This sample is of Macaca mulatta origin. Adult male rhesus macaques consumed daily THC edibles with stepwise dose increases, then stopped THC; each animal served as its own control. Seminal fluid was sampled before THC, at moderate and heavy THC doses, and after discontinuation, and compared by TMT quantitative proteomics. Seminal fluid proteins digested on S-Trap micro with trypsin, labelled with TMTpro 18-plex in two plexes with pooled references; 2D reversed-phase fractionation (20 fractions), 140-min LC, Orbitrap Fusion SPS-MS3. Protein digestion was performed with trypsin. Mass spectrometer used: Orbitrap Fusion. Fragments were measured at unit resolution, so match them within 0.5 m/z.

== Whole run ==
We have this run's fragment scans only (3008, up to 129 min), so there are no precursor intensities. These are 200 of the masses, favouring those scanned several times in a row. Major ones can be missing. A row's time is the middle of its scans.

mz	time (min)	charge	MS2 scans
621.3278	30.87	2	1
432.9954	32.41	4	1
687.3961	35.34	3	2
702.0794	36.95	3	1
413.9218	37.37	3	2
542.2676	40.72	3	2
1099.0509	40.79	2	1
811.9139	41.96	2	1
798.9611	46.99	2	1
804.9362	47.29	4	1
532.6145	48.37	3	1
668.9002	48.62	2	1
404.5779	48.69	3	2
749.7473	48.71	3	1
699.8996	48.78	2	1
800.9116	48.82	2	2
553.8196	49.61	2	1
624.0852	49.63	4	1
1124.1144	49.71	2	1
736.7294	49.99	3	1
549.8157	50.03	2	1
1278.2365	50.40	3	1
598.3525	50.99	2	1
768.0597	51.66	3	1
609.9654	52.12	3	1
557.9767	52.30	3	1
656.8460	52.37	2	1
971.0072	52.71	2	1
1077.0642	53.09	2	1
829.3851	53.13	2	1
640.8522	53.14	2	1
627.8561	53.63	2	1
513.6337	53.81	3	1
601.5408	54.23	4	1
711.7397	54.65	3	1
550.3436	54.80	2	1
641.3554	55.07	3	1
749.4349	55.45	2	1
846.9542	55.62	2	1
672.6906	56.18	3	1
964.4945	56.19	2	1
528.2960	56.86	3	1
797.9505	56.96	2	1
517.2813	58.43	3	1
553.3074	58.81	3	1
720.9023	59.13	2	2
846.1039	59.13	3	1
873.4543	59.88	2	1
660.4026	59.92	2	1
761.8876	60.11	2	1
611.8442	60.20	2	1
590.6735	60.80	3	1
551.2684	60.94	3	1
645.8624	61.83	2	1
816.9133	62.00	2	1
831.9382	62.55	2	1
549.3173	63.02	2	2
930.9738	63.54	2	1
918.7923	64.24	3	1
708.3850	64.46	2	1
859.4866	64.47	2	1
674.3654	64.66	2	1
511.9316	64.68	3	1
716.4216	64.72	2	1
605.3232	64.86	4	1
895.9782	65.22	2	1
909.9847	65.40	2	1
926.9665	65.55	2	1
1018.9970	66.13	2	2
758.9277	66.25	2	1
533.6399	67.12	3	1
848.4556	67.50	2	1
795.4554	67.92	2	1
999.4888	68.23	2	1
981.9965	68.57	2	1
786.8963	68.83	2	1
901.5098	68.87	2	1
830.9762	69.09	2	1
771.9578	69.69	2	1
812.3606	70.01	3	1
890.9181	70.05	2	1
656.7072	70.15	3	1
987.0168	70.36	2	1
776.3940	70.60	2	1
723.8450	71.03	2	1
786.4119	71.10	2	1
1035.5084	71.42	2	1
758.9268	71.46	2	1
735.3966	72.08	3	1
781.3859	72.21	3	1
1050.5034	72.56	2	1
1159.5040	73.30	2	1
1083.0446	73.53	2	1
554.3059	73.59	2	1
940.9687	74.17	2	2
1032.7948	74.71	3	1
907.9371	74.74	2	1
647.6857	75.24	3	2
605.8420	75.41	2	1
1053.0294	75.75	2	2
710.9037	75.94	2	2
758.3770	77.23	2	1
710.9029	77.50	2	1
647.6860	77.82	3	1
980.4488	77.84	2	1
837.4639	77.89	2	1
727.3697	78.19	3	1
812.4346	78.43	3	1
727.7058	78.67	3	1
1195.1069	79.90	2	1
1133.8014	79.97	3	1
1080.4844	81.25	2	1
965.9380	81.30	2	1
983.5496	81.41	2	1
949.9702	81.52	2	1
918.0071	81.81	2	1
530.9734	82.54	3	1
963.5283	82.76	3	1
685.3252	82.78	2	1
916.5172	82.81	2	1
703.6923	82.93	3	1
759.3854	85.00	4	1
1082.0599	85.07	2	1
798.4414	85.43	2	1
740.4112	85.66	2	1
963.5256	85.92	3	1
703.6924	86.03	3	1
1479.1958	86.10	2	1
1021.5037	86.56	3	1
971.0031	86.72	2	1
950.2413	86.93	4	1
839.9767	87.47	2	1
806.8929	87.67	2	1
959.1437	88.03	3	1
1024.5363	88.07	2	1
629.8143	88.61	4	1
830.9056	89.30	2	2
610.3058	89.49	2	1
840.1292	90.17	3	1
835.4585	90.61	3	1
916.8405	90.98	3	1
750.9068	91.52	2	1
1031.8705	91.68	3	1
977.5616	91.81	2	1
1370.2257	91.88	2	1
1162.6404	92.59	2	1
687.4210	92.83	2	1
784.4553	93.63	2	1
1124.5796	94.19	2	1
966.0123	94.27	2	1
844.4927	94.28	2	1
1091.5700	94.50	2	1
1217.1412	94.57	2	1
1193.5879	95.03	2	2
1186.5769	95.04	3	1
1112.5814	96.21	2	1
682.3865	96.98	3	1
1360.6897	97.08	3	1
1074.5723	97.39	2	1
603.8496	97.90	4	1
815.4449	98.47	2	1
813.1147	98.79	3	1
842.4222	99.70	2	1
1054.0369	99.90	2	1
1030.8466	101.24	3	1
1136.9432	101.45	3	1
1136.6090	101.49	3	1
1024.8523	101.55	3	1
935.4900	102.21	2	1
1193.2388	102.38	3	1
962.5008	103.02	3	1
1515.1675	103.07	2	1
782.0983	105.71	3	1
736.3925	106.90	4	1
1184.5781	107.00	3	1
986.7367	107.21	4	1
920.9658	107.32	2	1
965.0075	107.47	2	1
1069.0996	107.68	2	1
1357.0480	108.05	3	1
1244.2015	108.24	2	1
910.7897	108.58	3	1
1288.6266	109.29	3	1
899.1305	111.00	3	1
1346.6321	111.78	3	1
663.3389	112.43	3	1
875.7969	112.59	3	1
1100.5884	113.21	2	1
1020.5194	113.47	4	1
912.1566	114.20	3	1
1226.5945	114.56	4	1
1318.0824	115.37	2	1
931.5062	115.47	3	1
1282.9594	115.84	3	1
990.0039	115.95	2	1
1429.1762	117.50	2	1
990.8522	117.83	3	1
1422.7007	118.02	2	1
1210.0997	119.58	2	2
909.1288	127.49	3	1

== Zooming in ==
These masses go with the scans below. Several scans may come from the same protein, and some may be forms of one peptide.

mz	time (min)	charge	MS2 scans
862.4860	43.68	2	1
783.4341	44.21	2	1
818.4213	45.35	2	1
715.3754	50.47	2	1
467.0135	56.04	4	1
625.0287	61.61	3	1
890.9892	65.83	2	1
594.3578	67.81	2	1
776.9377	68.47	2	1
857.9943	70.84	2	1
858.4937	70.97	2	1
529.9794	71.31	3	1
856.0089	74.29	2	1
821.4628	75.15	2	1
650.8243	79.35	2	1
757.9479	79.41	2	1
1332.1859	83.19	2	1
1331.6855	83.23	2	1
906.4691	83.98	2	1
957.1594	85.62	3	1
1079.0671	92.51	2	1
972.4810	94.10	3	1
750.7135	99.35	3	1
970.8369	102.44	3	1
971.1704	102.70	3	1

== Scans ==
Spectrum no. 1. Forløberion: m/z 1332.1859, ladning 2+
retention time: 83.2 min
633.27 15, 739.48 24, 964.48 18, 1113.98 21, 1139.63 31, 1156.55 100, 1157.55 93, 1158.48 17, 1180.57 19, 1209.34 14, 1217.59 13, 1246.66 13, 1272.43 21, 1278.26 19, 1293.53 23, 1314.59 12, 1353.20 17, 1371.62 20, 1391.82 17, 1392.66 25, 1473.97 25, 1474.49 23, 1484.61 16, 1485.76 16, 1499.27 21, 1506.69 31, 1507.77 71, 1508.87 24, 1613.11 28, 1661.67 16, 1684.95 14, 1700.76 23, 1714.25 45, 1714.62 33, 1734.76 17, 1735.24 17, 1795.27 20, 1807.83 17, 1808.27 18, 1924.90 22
Peak labels:
m/z 1157.55: y7
m/z 1506.69: b12
m/z 1139.63: y7-H2O
m/z 739.48: y3
m/z 1700.76: y12
m/z 1924.90: b16
m/z 1272.43: y8
m/z 1371.62: y9
m/z 1391.82: b11
m/z 1158.48: y7 M+1
m/z 1807.83: b15-H2O
m/z 1484.61: y10
m/z 1485.76: y10 M+1
m/z 633.27: b3
Best hit: [+304.2071]-QTVTGGDSEIVDGFN[+0.9840]VC[+57.0215]QK[+304.2071] - unlikely; or [+304.2071]-Q[+0.9840]TVTGGDSEIVDGFNVC[+57.0215]QK[+304.2071] - unlikely

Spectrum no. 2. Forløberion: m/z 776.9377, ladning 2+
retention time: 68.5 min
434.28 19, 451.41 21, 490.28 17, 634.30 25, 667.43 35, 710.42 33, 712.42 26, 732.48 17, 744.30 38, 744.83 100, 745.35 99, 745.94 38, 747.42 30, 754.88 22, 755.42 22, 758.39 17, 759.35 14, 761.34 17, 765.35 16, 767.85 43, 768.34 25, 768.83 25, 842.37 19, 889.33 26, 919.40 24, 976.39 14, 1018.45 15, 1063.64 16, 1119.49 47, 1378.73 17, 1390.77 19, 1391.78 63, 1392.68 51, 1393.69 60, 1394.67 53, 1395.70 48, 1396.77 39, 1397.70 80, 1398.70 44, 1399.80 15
Peak labels: no ion series assigned
Best hit: unidentified

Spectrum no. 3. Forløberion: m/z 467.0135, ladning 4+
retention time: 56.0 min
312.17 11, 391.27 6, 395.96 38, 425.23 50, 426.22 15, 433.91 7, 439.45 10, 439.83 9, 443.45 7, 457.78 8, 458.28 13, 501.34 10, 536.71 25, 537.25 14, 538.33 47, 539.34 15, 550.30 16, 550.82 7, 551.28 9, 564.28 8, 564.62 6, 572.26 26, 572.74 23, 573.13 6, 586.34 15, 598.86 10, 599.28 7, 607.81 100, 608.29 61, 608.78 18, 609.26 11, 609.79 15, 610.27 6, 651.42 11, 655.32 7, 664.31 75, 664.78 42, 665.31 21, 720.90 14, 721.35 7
Peak labels:
m/z 607.81: b10^2
m/z 664.31: b11^2
m/z 425.23: y3
m/z 538.33: y4
m/z 572.26: b9^2
m/z 536.71: b8^2
m/z 539.34: y4 M+1
m/z 426.22: y3 M+1
m/z 720.90: b12^2
m/z 651.42: y5
m/z 312.17: y2
m/z 598.86: b10-H2O^2
m/z 655.32: b11-H2O^2
Best hit: [+304.2071]-VGSGHSNEAALILHR - confident

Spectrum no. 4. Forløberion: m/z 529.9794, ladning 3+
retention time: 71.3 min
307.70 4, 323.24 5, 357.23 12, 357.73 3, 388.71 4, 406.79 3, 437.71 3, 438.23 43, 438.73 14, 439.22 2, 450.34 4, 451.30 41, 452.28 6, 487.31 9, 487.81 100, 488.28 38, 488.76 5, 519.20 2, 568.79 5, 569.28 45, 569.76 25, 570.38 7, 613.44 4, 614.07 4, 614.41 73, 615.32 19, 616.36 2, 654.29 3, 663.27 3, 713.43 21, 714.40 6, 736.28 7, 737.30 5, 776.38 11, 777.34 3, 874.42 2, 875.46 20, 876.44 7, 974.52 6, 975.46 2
Peak labels:
m/z 487.81: b6^2
m/z 614.41: y2
m/z 569.28: b7^2
m/z 438.23: b5^2
m/z 451.30: y1
m/z 713.43: y3
m/z 875.46: b5
m/z 615.32: y2 M+1
m/z 357.23: y3^2
m/z 776.38: b4
m/z 876.44: b5 M+1
m/z 452.28: y1 M+1
m/z 714.40: y3 M+1
m/z 974.52: b6
m/z 388.71: b4^2
m/z 307.70: y2^2
m/z 406.79: y4^2
m/z 777.34: b4 M+1
m/z 663.27: b3
m/z 975.46: b6 M+1
Best hit: [+304.2071]-DNELVVYK[+304.2071] - confident

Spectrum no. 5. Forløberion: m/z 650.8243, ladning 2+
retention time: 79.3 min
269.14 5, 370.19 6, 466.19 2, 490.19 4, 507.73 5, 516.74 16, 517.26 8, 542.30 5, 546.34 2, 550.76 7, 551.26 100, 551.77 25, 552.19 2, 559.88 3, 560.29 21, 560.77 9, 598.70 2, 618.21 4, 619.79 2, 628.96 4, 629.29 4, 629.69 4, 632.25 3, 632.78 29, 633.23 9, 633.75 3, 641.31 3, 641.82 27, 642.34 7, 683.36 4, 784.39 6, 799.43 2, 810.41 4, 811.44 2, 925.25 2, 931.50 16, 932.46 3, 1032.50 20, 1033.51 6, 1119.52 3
Peak labels:
m/z 641.82: precursor-H2O^2
m/z 1032.50: b7
m/z 931.50: b6
m/z 517.26: y4
m/z 1033.51: b7 M+1
m/z 784.39: b5
m/z 370.19: y3
m/z 269.14: y2
m/z 683.36: b4
m/z 618.21: y5
m/z 932.46: b6 M+1
m/z 1119.52: b8
m/z 925.25: y8
Best hit: [+304.2071]-ASGYTFTSY - confident

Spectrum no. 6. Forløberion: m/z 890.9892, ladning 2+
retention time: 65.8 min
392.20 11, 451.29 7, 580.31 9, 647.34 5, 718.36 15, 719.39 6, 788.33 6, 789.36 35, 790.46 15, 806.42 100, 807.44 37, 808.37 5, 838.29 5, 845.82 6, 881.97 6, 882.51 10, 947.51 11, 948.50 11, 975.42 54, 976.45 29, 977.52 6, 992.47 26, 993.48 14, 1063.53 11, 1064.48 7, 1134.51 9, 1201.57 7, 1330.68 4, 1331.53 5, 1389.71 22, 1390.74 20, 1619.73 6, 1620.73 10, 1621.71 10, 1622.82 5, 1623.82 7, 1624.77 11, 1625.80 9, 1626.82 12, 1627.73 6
Peak labels:
m/z 806.42: y4
m/z 975.42: b7
m/z 807.44: y4 M+1
m/z 789.36: b6
m/z 976.45: b7 M+1
m/z 992.47: y5
m/z 1389.71: y10
m/z 1390.74: y10 M+1
m/z 790.46: b6 M+1
m/z 718.36: b5
m/z 993.48: y5 M+1
m/z 392.20: b1
m/z 1063.53: y6
m/z 947.51: a7
m/z 1134.51: y7
m/z 580.31: y2
m/z 1201.57: b9
m/z 451.29: y1
m/z 1064.48: y6 M+1
m/z 788.33: y4-H2O
m/z 719.39: b5 M+1
m/z 881.97: precursor-H2O^2
m/z 647.34: b4
m/z 1330.68: b10
Best hit: [+304.2071]-SPSAAAWPEEK[+304.2071] - confident

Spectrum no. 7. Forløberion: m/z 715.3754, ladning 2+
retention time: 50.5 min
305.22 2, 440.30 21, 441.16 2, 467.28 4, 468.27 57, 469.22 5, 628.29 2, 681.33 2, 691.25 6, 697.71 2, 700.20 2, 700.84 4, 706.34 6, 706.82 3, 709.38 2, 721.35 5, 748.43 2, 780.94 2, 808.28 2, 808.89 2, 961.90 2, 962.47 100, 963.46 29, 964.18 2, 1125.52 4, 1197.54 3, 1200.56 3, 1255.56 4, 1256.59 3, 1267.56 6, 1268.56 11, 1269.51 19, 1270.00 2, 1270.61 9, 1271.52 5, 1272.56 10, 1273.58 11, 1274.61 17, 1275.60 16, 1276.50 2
Peak labels:
m/z 962.47: y10
m/z 468.27: b1
m/z 963.46: y10 M+1
m/z 440.30: a1
m/z 691.25: b4-H2O
m/z 706.34: precursor-H2O^2
m/z 721.35: y7
m/z 469.22: b1 M+1
m/z 1255.56: b10
m/z 1256.59: b10 M+1
m/z 709.38: b4
Best hit: [+304.2071]-YPGSPGSYAAR - probable

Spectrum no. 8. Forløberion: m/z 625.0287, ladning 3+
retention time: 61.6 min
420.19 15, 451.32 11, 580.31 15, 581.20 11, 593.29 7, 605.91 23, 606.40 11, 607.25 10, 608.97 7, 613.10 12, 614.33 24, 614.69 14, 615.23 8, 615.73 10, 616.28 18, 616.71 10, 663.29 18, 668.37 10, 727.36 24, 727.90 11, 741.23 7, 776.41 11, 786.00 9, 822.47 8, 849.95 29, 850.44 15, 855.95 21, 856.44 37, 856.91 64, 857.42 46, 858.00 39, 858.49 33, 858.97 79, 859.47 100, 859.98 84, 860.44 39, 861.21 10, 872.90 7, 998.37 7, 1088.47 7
Relative to scan 4, this peptide measures about 285.15 Da heavier. Recurring here: that scan's b3 and b4. Moved by the same mass: scan 4's y3 to 998.37 (y5 here).
Peak labels:
m/z 849.95: b9^2
m/z 727.36: y9^2
m/z 605.91: y7^2
m/z 663.29: b3
m/z 420.19: b1
m/z 776.41: b4
m/z 998.37: y5
Best hit: [+304.2071]-DNELVVYK[+304.2071]ER - probable

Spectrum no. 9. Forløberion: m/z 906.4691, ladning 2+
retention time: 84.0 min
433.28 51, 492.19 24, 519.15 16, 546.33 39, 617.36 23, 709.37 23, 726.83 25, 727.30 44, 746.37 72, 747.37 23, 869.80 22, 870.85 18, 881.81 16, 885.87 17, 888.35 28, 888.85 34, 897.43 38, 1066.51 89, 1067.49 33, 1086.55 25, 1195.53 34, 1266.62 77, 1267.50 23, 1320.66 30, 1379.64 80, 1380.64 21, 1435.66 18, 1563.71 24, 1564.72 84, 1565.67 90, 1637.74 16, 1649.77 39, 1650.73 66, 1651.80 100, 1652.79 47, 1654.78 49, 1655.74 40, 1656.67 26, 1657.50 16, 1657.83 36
Peak labels:
m/z 1066.51: y9
m/z 1379.64: y12
m/z 1266.62: y11
m/z 746.37: b4
m/z 433.28: b1
m/z 546.33: b2
m/z 897.43: precursor-H2O^2
m/z 1195.53: y10
m/z 1067.49: y9 M+1
m/z 1320.66: b10
m/z 1086.55: b8-H2O
m/z 492.19: y3
m/z 617.36: b3
m/z 1267.50: y11 M+1
m/z 747.37: b4 M+1
m/z 1380.64: y12 M+1
m/z 1637.74: b12
Best hit: [+304.2071]-QIAEGTSISEMWR - confident

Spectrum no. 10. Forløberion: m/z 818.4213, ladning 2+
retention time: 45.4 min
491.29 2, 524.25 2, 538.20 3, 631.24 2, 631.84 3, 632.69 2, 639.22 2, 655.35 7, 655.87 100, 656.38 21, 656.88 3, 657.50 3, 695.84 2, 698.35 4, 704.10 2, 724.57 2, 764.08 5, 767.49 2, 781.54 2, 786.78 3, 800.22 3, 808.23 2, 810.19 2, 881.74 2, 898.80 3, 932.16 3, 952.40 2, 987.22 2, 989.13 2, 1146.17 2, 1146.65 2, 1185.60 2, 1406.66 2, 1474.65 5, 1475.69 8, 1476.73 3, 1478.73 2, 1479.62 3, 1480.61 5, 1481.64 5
Peak labels:
m/z 698.35: y3
m/z 538.20: y2
m/z 491.29: b2
Best hit: [+304.2071]-GESC[+57.0215]SLC[+57.0215]SK[+304.2071] - probable

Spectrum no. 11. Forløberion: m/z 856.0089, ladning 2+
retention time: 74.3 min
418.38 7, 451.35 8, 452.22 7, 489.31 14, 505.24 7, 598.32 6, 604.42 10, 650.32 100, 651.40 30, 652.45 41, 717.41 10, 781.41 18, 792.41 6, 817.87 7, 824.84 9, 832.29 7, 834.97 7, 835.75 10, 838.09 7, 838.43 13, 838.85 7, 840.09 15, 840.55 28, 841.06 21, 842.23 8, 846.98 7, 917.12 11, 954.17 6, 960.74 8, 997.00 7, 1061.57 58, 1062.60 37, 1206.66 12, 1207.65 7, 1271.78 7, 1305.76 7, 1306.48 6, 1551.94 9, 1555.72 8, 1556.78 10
Peak labels:
m/z 650.32: y6
m/z 1061.57: b7
m/z 1062.60: b7 M+1
m/z 651.40: y6 M+1
m/z 1206.66: y11
m/z 717.41: b4
m/z 604.42: b3
m/z 846.98: precursor-H2O^2
m/z 1271.78: b9
m/z 1305.76: y12
m/z 1207.65: y11 M+1
m/z 505.24: b2
Best hit: [+304.2071]-TVVLQTDPLPPAR - confident

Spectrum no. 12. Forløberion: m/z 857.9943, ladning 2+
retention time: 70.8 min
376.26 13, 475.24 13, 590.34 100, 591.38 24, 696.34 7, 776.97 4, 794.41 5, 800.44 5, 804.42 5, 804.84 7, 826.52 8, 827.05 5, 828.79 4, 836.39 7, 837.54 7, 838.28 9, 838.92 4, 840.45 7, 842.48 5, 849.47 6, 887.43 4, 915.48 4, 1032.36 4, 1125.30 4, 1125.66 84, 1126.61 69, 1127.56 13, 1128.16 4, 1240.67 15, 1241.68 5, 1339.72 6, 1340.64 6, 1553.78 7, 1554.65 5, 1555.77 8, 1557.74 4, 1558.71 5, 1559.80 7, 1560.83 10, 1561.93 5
Peak labels:
m/z 590.34: b3
m/z 1125.66: y11
m/z 1126.61: y11 M+1
m/z 591.38: b3 M+1
m/z 1240.67: y12
m/z 475.24: b2
m/z 376.26: b1
m/z 1340.64: y13 M+1
m/z 1339.72: y13
m/z 1241.68: y12 M+1
m/z 800.44: b5
m/z 915.48: y9
m/z 887.43: b6
Best hit: [+304.2071]-AVDPISVQQGALGR - probable

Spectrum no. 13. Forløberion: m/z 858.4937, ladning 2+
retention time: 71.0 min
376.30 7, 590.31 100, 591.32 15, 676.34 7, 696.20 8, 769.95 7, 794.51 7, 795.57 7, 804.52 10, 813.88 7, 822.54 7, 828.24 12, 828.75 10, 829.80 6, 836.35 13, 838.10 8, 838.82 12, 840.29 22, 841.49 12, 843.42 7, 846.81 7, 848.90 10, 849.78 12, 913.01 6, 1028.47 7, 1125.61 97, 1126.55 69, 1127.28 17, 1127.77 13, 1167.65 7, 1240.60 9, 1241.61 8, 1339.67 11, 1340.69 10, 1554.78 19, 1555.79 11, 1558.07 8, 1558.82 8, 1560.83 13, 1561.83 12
Peak labels:
m/z 590.31: b3
m/z 1125.61: y11
m/z 1126.55: y11 M+1
m/z 591.32: b3 M+1
m/z 828.24: y8
m/z 849.78: precursor-NH3^2
m/z 1339.67: y13
m/z 1340.69: y13 M+1
m/z 848.90: precursor-H2O^2
m/z 1240.60: y12
m/z 1241.61: y12 M+1
m/z 1028.47: y10
m/z 376.30: b1
Best hit: [+304.2071]-AVDPISVQQGALGR as its M+1 isotope - likely

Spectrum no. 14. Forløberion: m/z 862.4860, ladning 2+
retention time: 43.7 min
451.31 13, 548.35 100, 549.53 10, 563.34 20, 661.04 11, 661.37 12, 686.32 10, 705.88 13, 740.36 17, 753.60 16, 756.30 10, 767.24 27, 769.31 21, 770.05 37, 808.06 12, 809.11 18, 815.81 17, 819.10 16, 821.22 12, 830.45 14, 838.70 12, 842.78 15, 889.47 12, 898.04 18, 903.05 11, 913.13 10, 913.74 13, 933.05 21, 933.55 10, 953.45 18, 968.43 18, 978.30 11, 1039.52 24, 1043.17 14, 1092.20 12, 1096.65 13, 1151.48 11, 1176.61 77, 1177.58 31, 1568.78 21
Peak labels:
m/z 548.35: y2
m/z 1176.61: b8
m/z 1177.58: b8 M+1
m/z 1039.52: b7
m/z 968.43: b6
m/z 740.36: b4
m/z 451.31: y1
m/z 549.53: y2 M+1
Best hit: [+304.2071]-QGYSVEAHPK[+304.2071] - confident

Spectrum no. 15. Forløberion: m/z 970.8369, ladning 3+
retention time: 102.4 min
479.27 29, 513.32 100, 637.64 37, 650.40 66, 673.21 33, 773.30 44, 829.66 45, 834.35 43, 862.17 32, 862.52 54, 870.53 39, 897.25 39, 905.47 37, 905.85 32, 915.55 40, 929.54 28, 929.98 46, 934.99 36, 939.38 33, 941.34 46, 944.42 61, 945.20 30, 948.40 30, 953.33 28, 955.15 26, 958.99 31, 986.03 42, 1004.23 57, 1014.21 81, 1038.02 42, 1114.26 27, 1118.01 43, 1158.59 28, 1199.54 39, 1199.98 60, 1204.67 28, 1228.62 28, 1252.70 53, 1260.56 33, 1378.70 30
Peak labels:
m/z 513.32: y5
m/z 650.40: y6
m/z 1199.98: b21^2
m/z 862.52: b6
m/z 1252.70: y12
m/z 929.98: b16^2
m/z 773.30: b13^2
m/z 905.47: y9
m/z 1260.56: y25^2
m/z 479.27: b2
Best hit: [+304.2071]-SSPGQTPEEGAEALAEFAALHGPALR - probable

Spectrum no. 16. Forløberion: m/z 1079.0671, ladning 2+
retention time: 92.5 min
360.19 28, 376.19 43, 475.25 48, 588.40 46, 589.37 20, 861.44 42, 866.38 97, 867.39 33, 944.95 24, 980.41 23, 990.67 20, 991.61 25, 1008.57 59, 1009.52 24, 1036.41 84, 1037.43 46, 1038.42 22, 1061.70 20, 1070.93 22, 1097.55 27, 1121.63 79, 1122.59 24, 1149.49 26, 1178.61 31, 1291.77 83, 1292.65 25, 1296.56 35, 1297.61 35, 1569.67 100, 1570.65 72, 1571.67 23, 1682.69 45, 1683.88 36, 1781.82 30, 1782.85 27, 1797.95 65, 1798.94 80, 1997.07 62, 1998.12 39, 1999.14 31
Peak labels:
m/z 1569.67: y16
m/z 866.38: y9
m/z 1036.41: y11
m/z 1291.77: b10
m/z 1798.94: b15 M+1
m/z 1121.63: b8
m/z 1570.65: y16 M+1
m/z 1797.95: b15
m/z 1008.57: b7
m/z 475.25: b2 or y5
m/z 1037.43: y11 M+1
m/z 588.40: b3
m/z 1682.69: y17
m/z 376.19: b1
m/z 861.44: b6
m/z 1683.88: y17 M+1
m/z 1296.56: y13
m/z 1297.61: y13 M+1
m/z 867.39: y9 M+1
m/z 1178.61: b9
m/z 1781.82: y18
m/z 360.19: y4
m/z 1782.85: y18 M+1
m/z 1149.49: y12
m/z 1292.65: b10 M+1
m/z 1009.52: b7 M+1
m/z 1122.59: b8 M+1
m/z 980.41: a7
m/z 1070.93: precursor-NH3^2
m/z 589.37: b3 M+1
m/z 990.67: b7-H2O
Best hit: [+304.2071]-AVIGSEFIGIGGNYDGAGR - confident

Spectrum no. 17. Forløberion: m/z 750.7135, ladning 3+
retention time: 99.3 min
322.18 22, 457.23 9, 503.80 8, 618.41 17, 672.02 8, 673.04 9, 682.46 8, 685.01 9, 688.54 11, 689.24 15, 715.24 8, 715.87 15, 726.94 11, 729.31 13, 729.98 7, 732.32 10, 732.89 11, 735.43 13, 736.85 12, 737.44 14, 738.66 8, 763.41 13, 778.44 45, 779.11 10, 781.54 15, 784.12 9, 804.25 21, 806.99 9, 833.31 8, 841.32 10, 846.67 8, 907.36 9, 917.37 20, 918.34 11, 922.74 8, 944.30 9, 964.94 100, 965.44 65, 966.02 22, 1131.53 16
Peak labels:
m/z 964.94: b14^2
m/z 778.44: b4
m/z 322.18: y2
m/z 804.25: y6
m/z 917.37: y7
m/z 618.41: b3
m/z 1131.53: y9
m/z 781.54: b11^2
m/z 689.24: y5
m/z 736.85: y12^2
m/z 688.54: y11^2
m/z 918.34: y7 M+1
m/z 907.36: b13^2
m/z 503.80: b6^2
Best hit: [+304.2071]-TIVC[+57.0215]PMIDVIDHDDFR - confident

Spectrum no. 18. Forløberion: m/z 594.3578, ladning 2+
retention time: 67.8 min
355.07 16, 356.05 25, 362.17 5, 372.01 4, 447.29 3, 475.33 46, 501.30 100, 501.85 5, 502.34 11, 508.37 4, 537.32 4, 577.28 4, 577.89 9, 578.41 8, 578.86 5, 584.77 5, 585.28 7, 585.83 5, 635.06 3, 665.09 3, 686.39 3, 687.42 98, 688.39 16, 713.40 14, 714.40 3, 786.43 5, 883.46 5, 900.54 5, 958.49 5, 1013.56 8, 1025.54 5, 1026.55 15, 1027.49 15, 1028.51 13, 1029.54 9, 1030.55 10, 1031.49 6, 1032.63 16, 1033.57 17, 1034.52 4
Peak labels:
m/z 501.30: y4
m/z 687.42: b4
m/z 475.33: b2
m/z 688.39: b4 M+1
m/z 713.40: y6
m/z 1013.56: b7
m/z 786.43: b5
m/z 900.54: b6
m/z 883.46: b6-NH3
m/z 362.17: b1
m/z 714.40: y6 M+1
m/z 447.29: a2
Best hit: [+304.2071]-GLPDVNLR - confident

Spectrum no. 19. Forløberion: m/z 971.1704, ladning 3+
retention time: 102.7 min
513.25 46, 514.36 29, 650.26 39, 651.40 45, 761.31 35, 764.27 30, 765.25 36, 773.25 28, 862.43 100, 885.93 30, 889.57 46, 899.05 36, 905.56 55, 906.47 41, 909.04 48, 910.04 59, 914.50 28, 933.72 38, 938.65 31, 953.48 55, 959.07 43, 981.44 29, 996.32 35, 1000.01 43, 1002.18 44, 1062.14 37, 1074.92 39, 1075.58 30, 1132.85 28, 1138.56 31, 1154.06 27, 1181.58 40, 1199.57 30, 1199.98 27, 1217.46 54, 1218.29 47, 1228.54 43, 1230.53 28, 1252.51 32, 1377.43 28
Peak labels:
m/z 862.43: b6
m/z 905.56: y9
m/z 1217.46: b9
m/z 1218.29: b9 M+1
m/z 513.25: y5
m/z 651.40: y19^3
m/z 1228.54: b22^2
m/z 906.47: y9 M+1
m/z 1181.58: y11
m/z 650.26: y6
m/z 1074.92: b19^2
m/z 761.31: b5
m/z 1252.51: y12
m/z 1199.57: b21^2
m/z 764.27: b13-H2O^2
m/z 1075.58: y21^2
m/z 773.25: b13^2
Best hit: [+304.2071]-SSPGQTPEEGAEALAEFAALHGPALR as its M+1 isotope - probable

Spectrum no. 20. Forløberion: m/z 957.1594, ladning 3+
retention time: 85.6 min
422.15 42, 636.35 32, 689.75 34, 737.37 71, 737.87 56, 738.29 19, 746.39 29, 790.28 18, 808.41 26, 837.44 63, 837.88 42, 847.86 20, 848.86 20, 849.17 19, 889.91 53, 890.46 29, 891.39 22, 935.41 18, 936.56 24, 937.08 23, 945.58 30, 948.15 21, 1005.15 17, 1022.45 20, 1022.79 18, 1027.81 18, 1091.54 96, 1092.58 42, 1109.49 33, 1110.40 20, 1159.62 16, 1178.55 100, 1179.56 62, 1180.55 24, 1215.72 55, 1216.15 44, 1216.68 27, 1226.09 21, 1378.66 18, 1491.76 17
Peak labels:
m/z 1178.55: y11
m/z 1091.54: y10
m/z 837.44: b13-H2O^2
m/z 1179.56: y11 M+1
m/z 1215.72: b21-H2O^2
m/z 889.91: b14^2
m/z 422.15: y3
m/z 1092.58: y10 M+1
m/z 689.75: y13^2
m/z 1109.49: b7
m/z 636.35: y5
m/z 746.39: y14^2
m/z 808.41: y7
m/z 1022.45: b6
m/z 1110.40: b7 M+1
m/z 790.28: b12^2 or y7-H2O
m/z 1378.66: y13 or b10
m/z 1491.76: y14 or b11
Best hit: [+304.2071]-EIVM[+15.9949]TQSPATLSLSPGETATISC[+57.0215]R - possible; or [+304.2071]-EIVM[+15.9949]TQSPATLSLSPGETATLSC[+57.0215]R - possible

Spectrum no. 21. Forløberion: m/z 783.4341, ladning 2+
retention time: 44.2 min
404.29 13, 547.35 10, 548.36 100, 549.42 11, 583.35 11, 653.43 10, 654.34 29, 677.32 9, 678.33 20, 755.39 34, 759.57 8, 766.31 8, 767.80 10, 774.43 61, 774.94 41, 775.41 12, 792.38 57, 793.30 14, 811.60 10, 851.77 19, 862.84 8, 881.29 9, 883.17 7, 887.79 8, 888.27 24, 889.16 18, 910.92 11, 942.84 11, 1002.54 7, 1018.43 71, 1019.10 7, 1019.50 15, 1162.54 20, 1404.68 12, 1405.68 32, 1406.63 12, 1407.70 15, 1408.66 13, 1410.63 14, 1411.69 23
Peak labels:
m/z 548.36: y2
m/z 1018.43: b6
m/z 792.38: b4
m/z 678.33: b3
m/z 1162.54: y7
m/z 793.30: b4 M+1
m/z 404.29: b1
m/z 549.42: y2 M+1
m/z 677.32: y3
m/z 1002.54: y6
Best hit: [+304.2071]-VC[+57.0215]NNPEPK[+304.2071] - confident

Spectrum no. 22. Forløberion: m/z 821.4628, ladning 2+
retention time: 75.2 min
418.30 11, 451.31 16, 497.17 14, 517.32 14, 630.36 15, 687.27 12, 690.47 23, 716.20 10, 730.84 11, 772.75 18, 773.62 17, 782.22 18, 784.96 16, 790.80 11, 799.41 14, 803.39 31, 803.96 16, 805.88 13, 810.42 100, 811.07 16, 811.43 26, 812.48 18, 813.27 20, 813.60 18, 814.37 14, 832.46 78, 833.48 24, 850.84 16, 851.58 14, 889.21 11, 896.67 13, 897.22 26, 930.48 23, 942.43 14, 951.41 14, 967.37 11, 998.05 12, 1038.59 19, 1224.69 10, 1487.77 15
Peak labels:
m/z 810.42: y8
m/z 832.46: b5
m/z 833.48: b5 M+1
m/z 1038.59: y10
m/z 517.32: b2
m/z 497.17: y5
m/z 418.30: b1
m/z 1224.69: y12
Best hit: [+304.2071]-IVSLDPSEAGPPR - probable

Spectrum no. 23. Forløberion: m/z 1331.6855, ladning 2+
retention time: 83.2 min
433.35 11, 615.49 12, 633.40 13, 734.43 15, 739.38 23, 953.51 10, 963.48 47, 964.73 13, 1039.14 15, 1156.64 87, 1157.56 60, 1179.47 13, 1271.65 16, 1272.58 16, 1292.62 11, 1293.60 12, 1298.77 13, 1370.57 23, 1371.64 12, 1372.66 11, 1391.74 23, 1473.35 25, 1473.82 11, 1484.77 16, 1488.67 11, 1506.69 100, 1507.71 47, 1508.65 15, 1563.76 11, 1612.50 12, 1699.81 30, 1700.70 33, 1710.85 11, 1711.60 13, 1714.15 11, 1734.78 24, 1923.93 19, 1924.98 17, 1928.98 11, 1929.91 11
Peak labels:
m/z 1506.69: b12
m/z 1156.64: y7
m/z 1157.56: y7 M+1
m/z 963.48: b7
m/z 1507.71: b12 M+1
m/z 1700.70: y12 M+1
m/z 1699.81: y12
m/z 1370.57: y9
m/z 1391.74: b11
m/z 739.38: y3
m/z 1923.93: b16
m/z 1924.98: b16 M+1
m/z 1271.65: y8
m/z 734.43: b4
m/z 1179.47: b9
m/z 633.40: b3
m/z 615.49: b3-H2O
m/z 1371.64: y9 M+1
m/z 1292.62: b10
m/z 1928.98: y15
m/z 1563.76: b13
m/z 1929.91: y15 M+1
m/z 433.35: b1 or y1-H2O
m/z 1710.85: b14
m/z 1488.67: b12-H2O
Best hit: [+304.2071]-QTVTGGDSEIVDGFNVC[+57.0215]QK[+304.2071] - confident

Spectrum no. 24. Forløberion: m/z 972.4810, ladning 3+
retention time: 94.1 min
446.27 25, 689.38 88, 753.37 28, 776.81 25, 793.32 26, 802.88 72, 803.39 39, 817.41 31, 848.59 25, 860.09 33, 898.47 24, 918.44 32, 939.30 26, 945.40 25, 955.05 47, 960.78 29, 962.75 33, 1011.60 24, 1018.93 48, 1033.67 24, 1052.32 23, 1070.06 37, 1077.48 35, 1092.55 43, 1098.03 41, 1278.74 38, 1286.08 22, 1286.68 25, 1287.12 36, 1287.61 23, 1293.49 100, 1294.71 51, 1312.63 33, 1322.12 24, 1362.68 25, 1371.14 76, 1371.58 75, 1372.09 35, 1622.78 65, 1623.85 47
Peak labels:
m/z 1293.49: y11
m/z 689.38: b4 or y6
m/z 1371.14: b23^2
m/z 802.88: b13-H2O^2
m/z 1622.78: b13
m/z 1623.85: b13 M+1
m/z 1092.55: b8
m/z 1278.74: b9
m/z 1312.63: b22-H2O^2
m/z 918.44: y8
m/z 817.41: y7 or b6
m/z 753.37: b12-H2O^2
m/z 945.40: b7
m/z 446.27: y4
m/z 1322.12: b22^2
m/z 1286.08: b21^2
Best hit: [+304.2071]-DGLVGAQFWSASVSC[+57.0215]QTQDQTAVR - probable

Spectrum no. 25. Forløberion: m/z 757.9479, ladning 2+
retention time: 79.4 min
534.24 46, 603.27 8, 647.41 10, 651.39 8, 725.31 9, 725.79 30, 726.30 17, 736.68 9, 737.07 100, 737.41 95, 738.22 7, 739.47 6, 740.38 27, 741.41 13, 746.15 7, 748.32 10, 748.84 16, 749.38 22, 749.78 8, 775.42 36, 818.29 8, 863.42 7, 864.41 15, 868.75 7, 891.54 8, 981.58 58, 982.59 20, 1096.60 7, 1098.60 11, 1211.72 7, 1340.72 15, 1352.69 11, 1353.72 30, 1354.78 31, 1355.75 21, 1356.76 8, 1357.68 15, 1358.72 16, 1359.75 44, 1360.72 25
Peak labels:
m/z 981.58: y8
m/z 534.24: b2
m/z 775.42: b4
m/z 740.38: y6
m/z 982.59: y8 M+1
m/z 748.84: precursor-H2O^2
m/z 1340.72: b9
m/z 741.41: y6 M+1
m/z 1098.60: b7
m/z 647.41: b3
m/z 1096.60: y9
m/z 1211.72: b8
Best hit: [+304.2071]-NDLQPLLIER - confident

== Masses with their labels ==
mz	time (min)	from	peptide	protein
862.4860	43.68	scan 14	[+304.2071]-QGYSVEAHPK[+304.2071]	APCS
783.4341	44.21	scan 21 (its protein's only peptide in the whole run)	[+304.2071]-VC[+57.0215]NNPEPK[+304.2071]	SEMA5A (rests on one peptide)
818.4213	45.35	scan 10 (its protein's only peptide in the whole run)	[+304.2071]-GESC[+57.0215]SLC[+57.0215]SK[+304.2071]	GLIPR1L1 (rests on one peptide)
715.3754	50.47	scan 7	[+304.2071]-YPGSPGSYAAR	QPCT
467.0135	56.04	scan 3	[+304.2071]-VGSGHSNEAALILHR	MAN2A1
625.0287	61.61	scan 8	[+304.2071]-DNELVVYK[+304.2071]ER	APCS
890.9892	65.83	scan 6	[+304.2071]-SPSAAAWPEEK[+304.2071]	QPCT
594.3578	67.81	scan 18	[+304.2071]-GLPDVNLR	a variant or close relative of DPEP3
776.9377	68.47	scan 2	unknown	-
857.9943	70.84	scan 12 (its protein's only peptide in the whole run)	[+304.2071]-AVDPISVQQGALGR	Contactin-associated protein-like 3 (A0A5F8AJF9) (rests on one peptide)
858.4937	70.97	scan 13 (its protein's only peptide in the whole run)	[+304.2071]-AVDPISVQQGALGR as its M+1 isotope (uncertain)	Contactin-associated protein-like 3 (A0A5F8AJF9), if the peptide is right (rests on one peptide)
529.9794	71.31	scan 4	[+304.2071]-DNELVVYK[+304.2071]	APCS
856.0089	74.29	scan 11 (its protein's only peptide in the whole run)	[+304.2071]-TVVLQTDPLPPAR	PTPRB (rests on one peptide)
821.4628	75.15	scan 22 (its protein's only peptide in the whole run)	[+304.2071]-IVSLDPSEAGPPR	SLAMF1 (rests on one peptide)
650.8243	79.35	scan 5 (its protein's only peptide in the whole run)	[+304.2071]-ASGYTFTSY	IGHV1-200 (rests on one peptide)
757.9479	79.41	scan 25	[+304.2071]-NDLQPLLIER	QPCT
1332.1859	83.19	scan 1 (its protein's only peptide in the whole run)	[+304.2071]-QTVTGGDSEIVDGFN[+0.9840]VC[+57.0215]QK[+304.2071] (only a guess)	BBOX1, if the peptide is right (rests on one peptide)
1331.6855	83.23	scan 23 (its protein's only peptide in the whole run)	[+304.2071]-QTVTGGDSEIVDGFNVC[+57.0215]QK[+304.2071]	BBOX1 (rests on one peptide)
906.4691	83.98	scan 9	[+304.2071]-QIAEGTSISEMWR	QPCT
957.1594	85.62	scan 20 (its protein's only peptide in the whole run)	[+304.2071]-EIVM[+15.9949]TQSPATLSLSPGETATISC[+57.0215]R (I or L uncertain)	a variant or close relative of Ig-like domain-containing protein (F7G0V7) (rests on one peptide)
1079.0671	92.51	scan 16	[+304.2071]-AVIGSEFIGIGGNYDGAGR	DPEP3
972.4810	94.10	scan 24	[+304.2071]-DGLVGAQFWSASVSC[+57.0215]QTQDQTAVR	DPEP3
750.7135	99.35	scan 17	[+304.2071]-TIVC[+57.0215]PMIDVIDHDDFR	GALNT10
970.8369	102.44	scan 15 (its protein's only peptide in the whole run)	[+304.2071]-SSPGQTPEEGAEALAEFAALHGPALR	TTLL12 (rests on one peptide)
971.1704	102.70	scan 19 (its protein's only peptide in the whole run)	[+304.2071]-SSPGQTPEEGAEALAEFAALHGPALR as its M+1 isotope	TTLL12 (rests on one peptide)

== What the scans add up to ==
- Scans 4, 8 and 14: 3 peptides of Pentraxin family member (APCS, F7H1V9). These scans cover residues 77-86 and 140-149 of its 223 residues.
- Scans 6, 7, 9 and 25: 4 peptides of Glutaminyl-peptide cyclotransferase (QPCT, G7N9U7). These scans cover residues 30-40 and 55-88 of its 361 residues.
- Scans 16, 18 and 24: 3 peptides of Dipeptidase 3 (DPEP3, F7G4B9) or of its close relatives.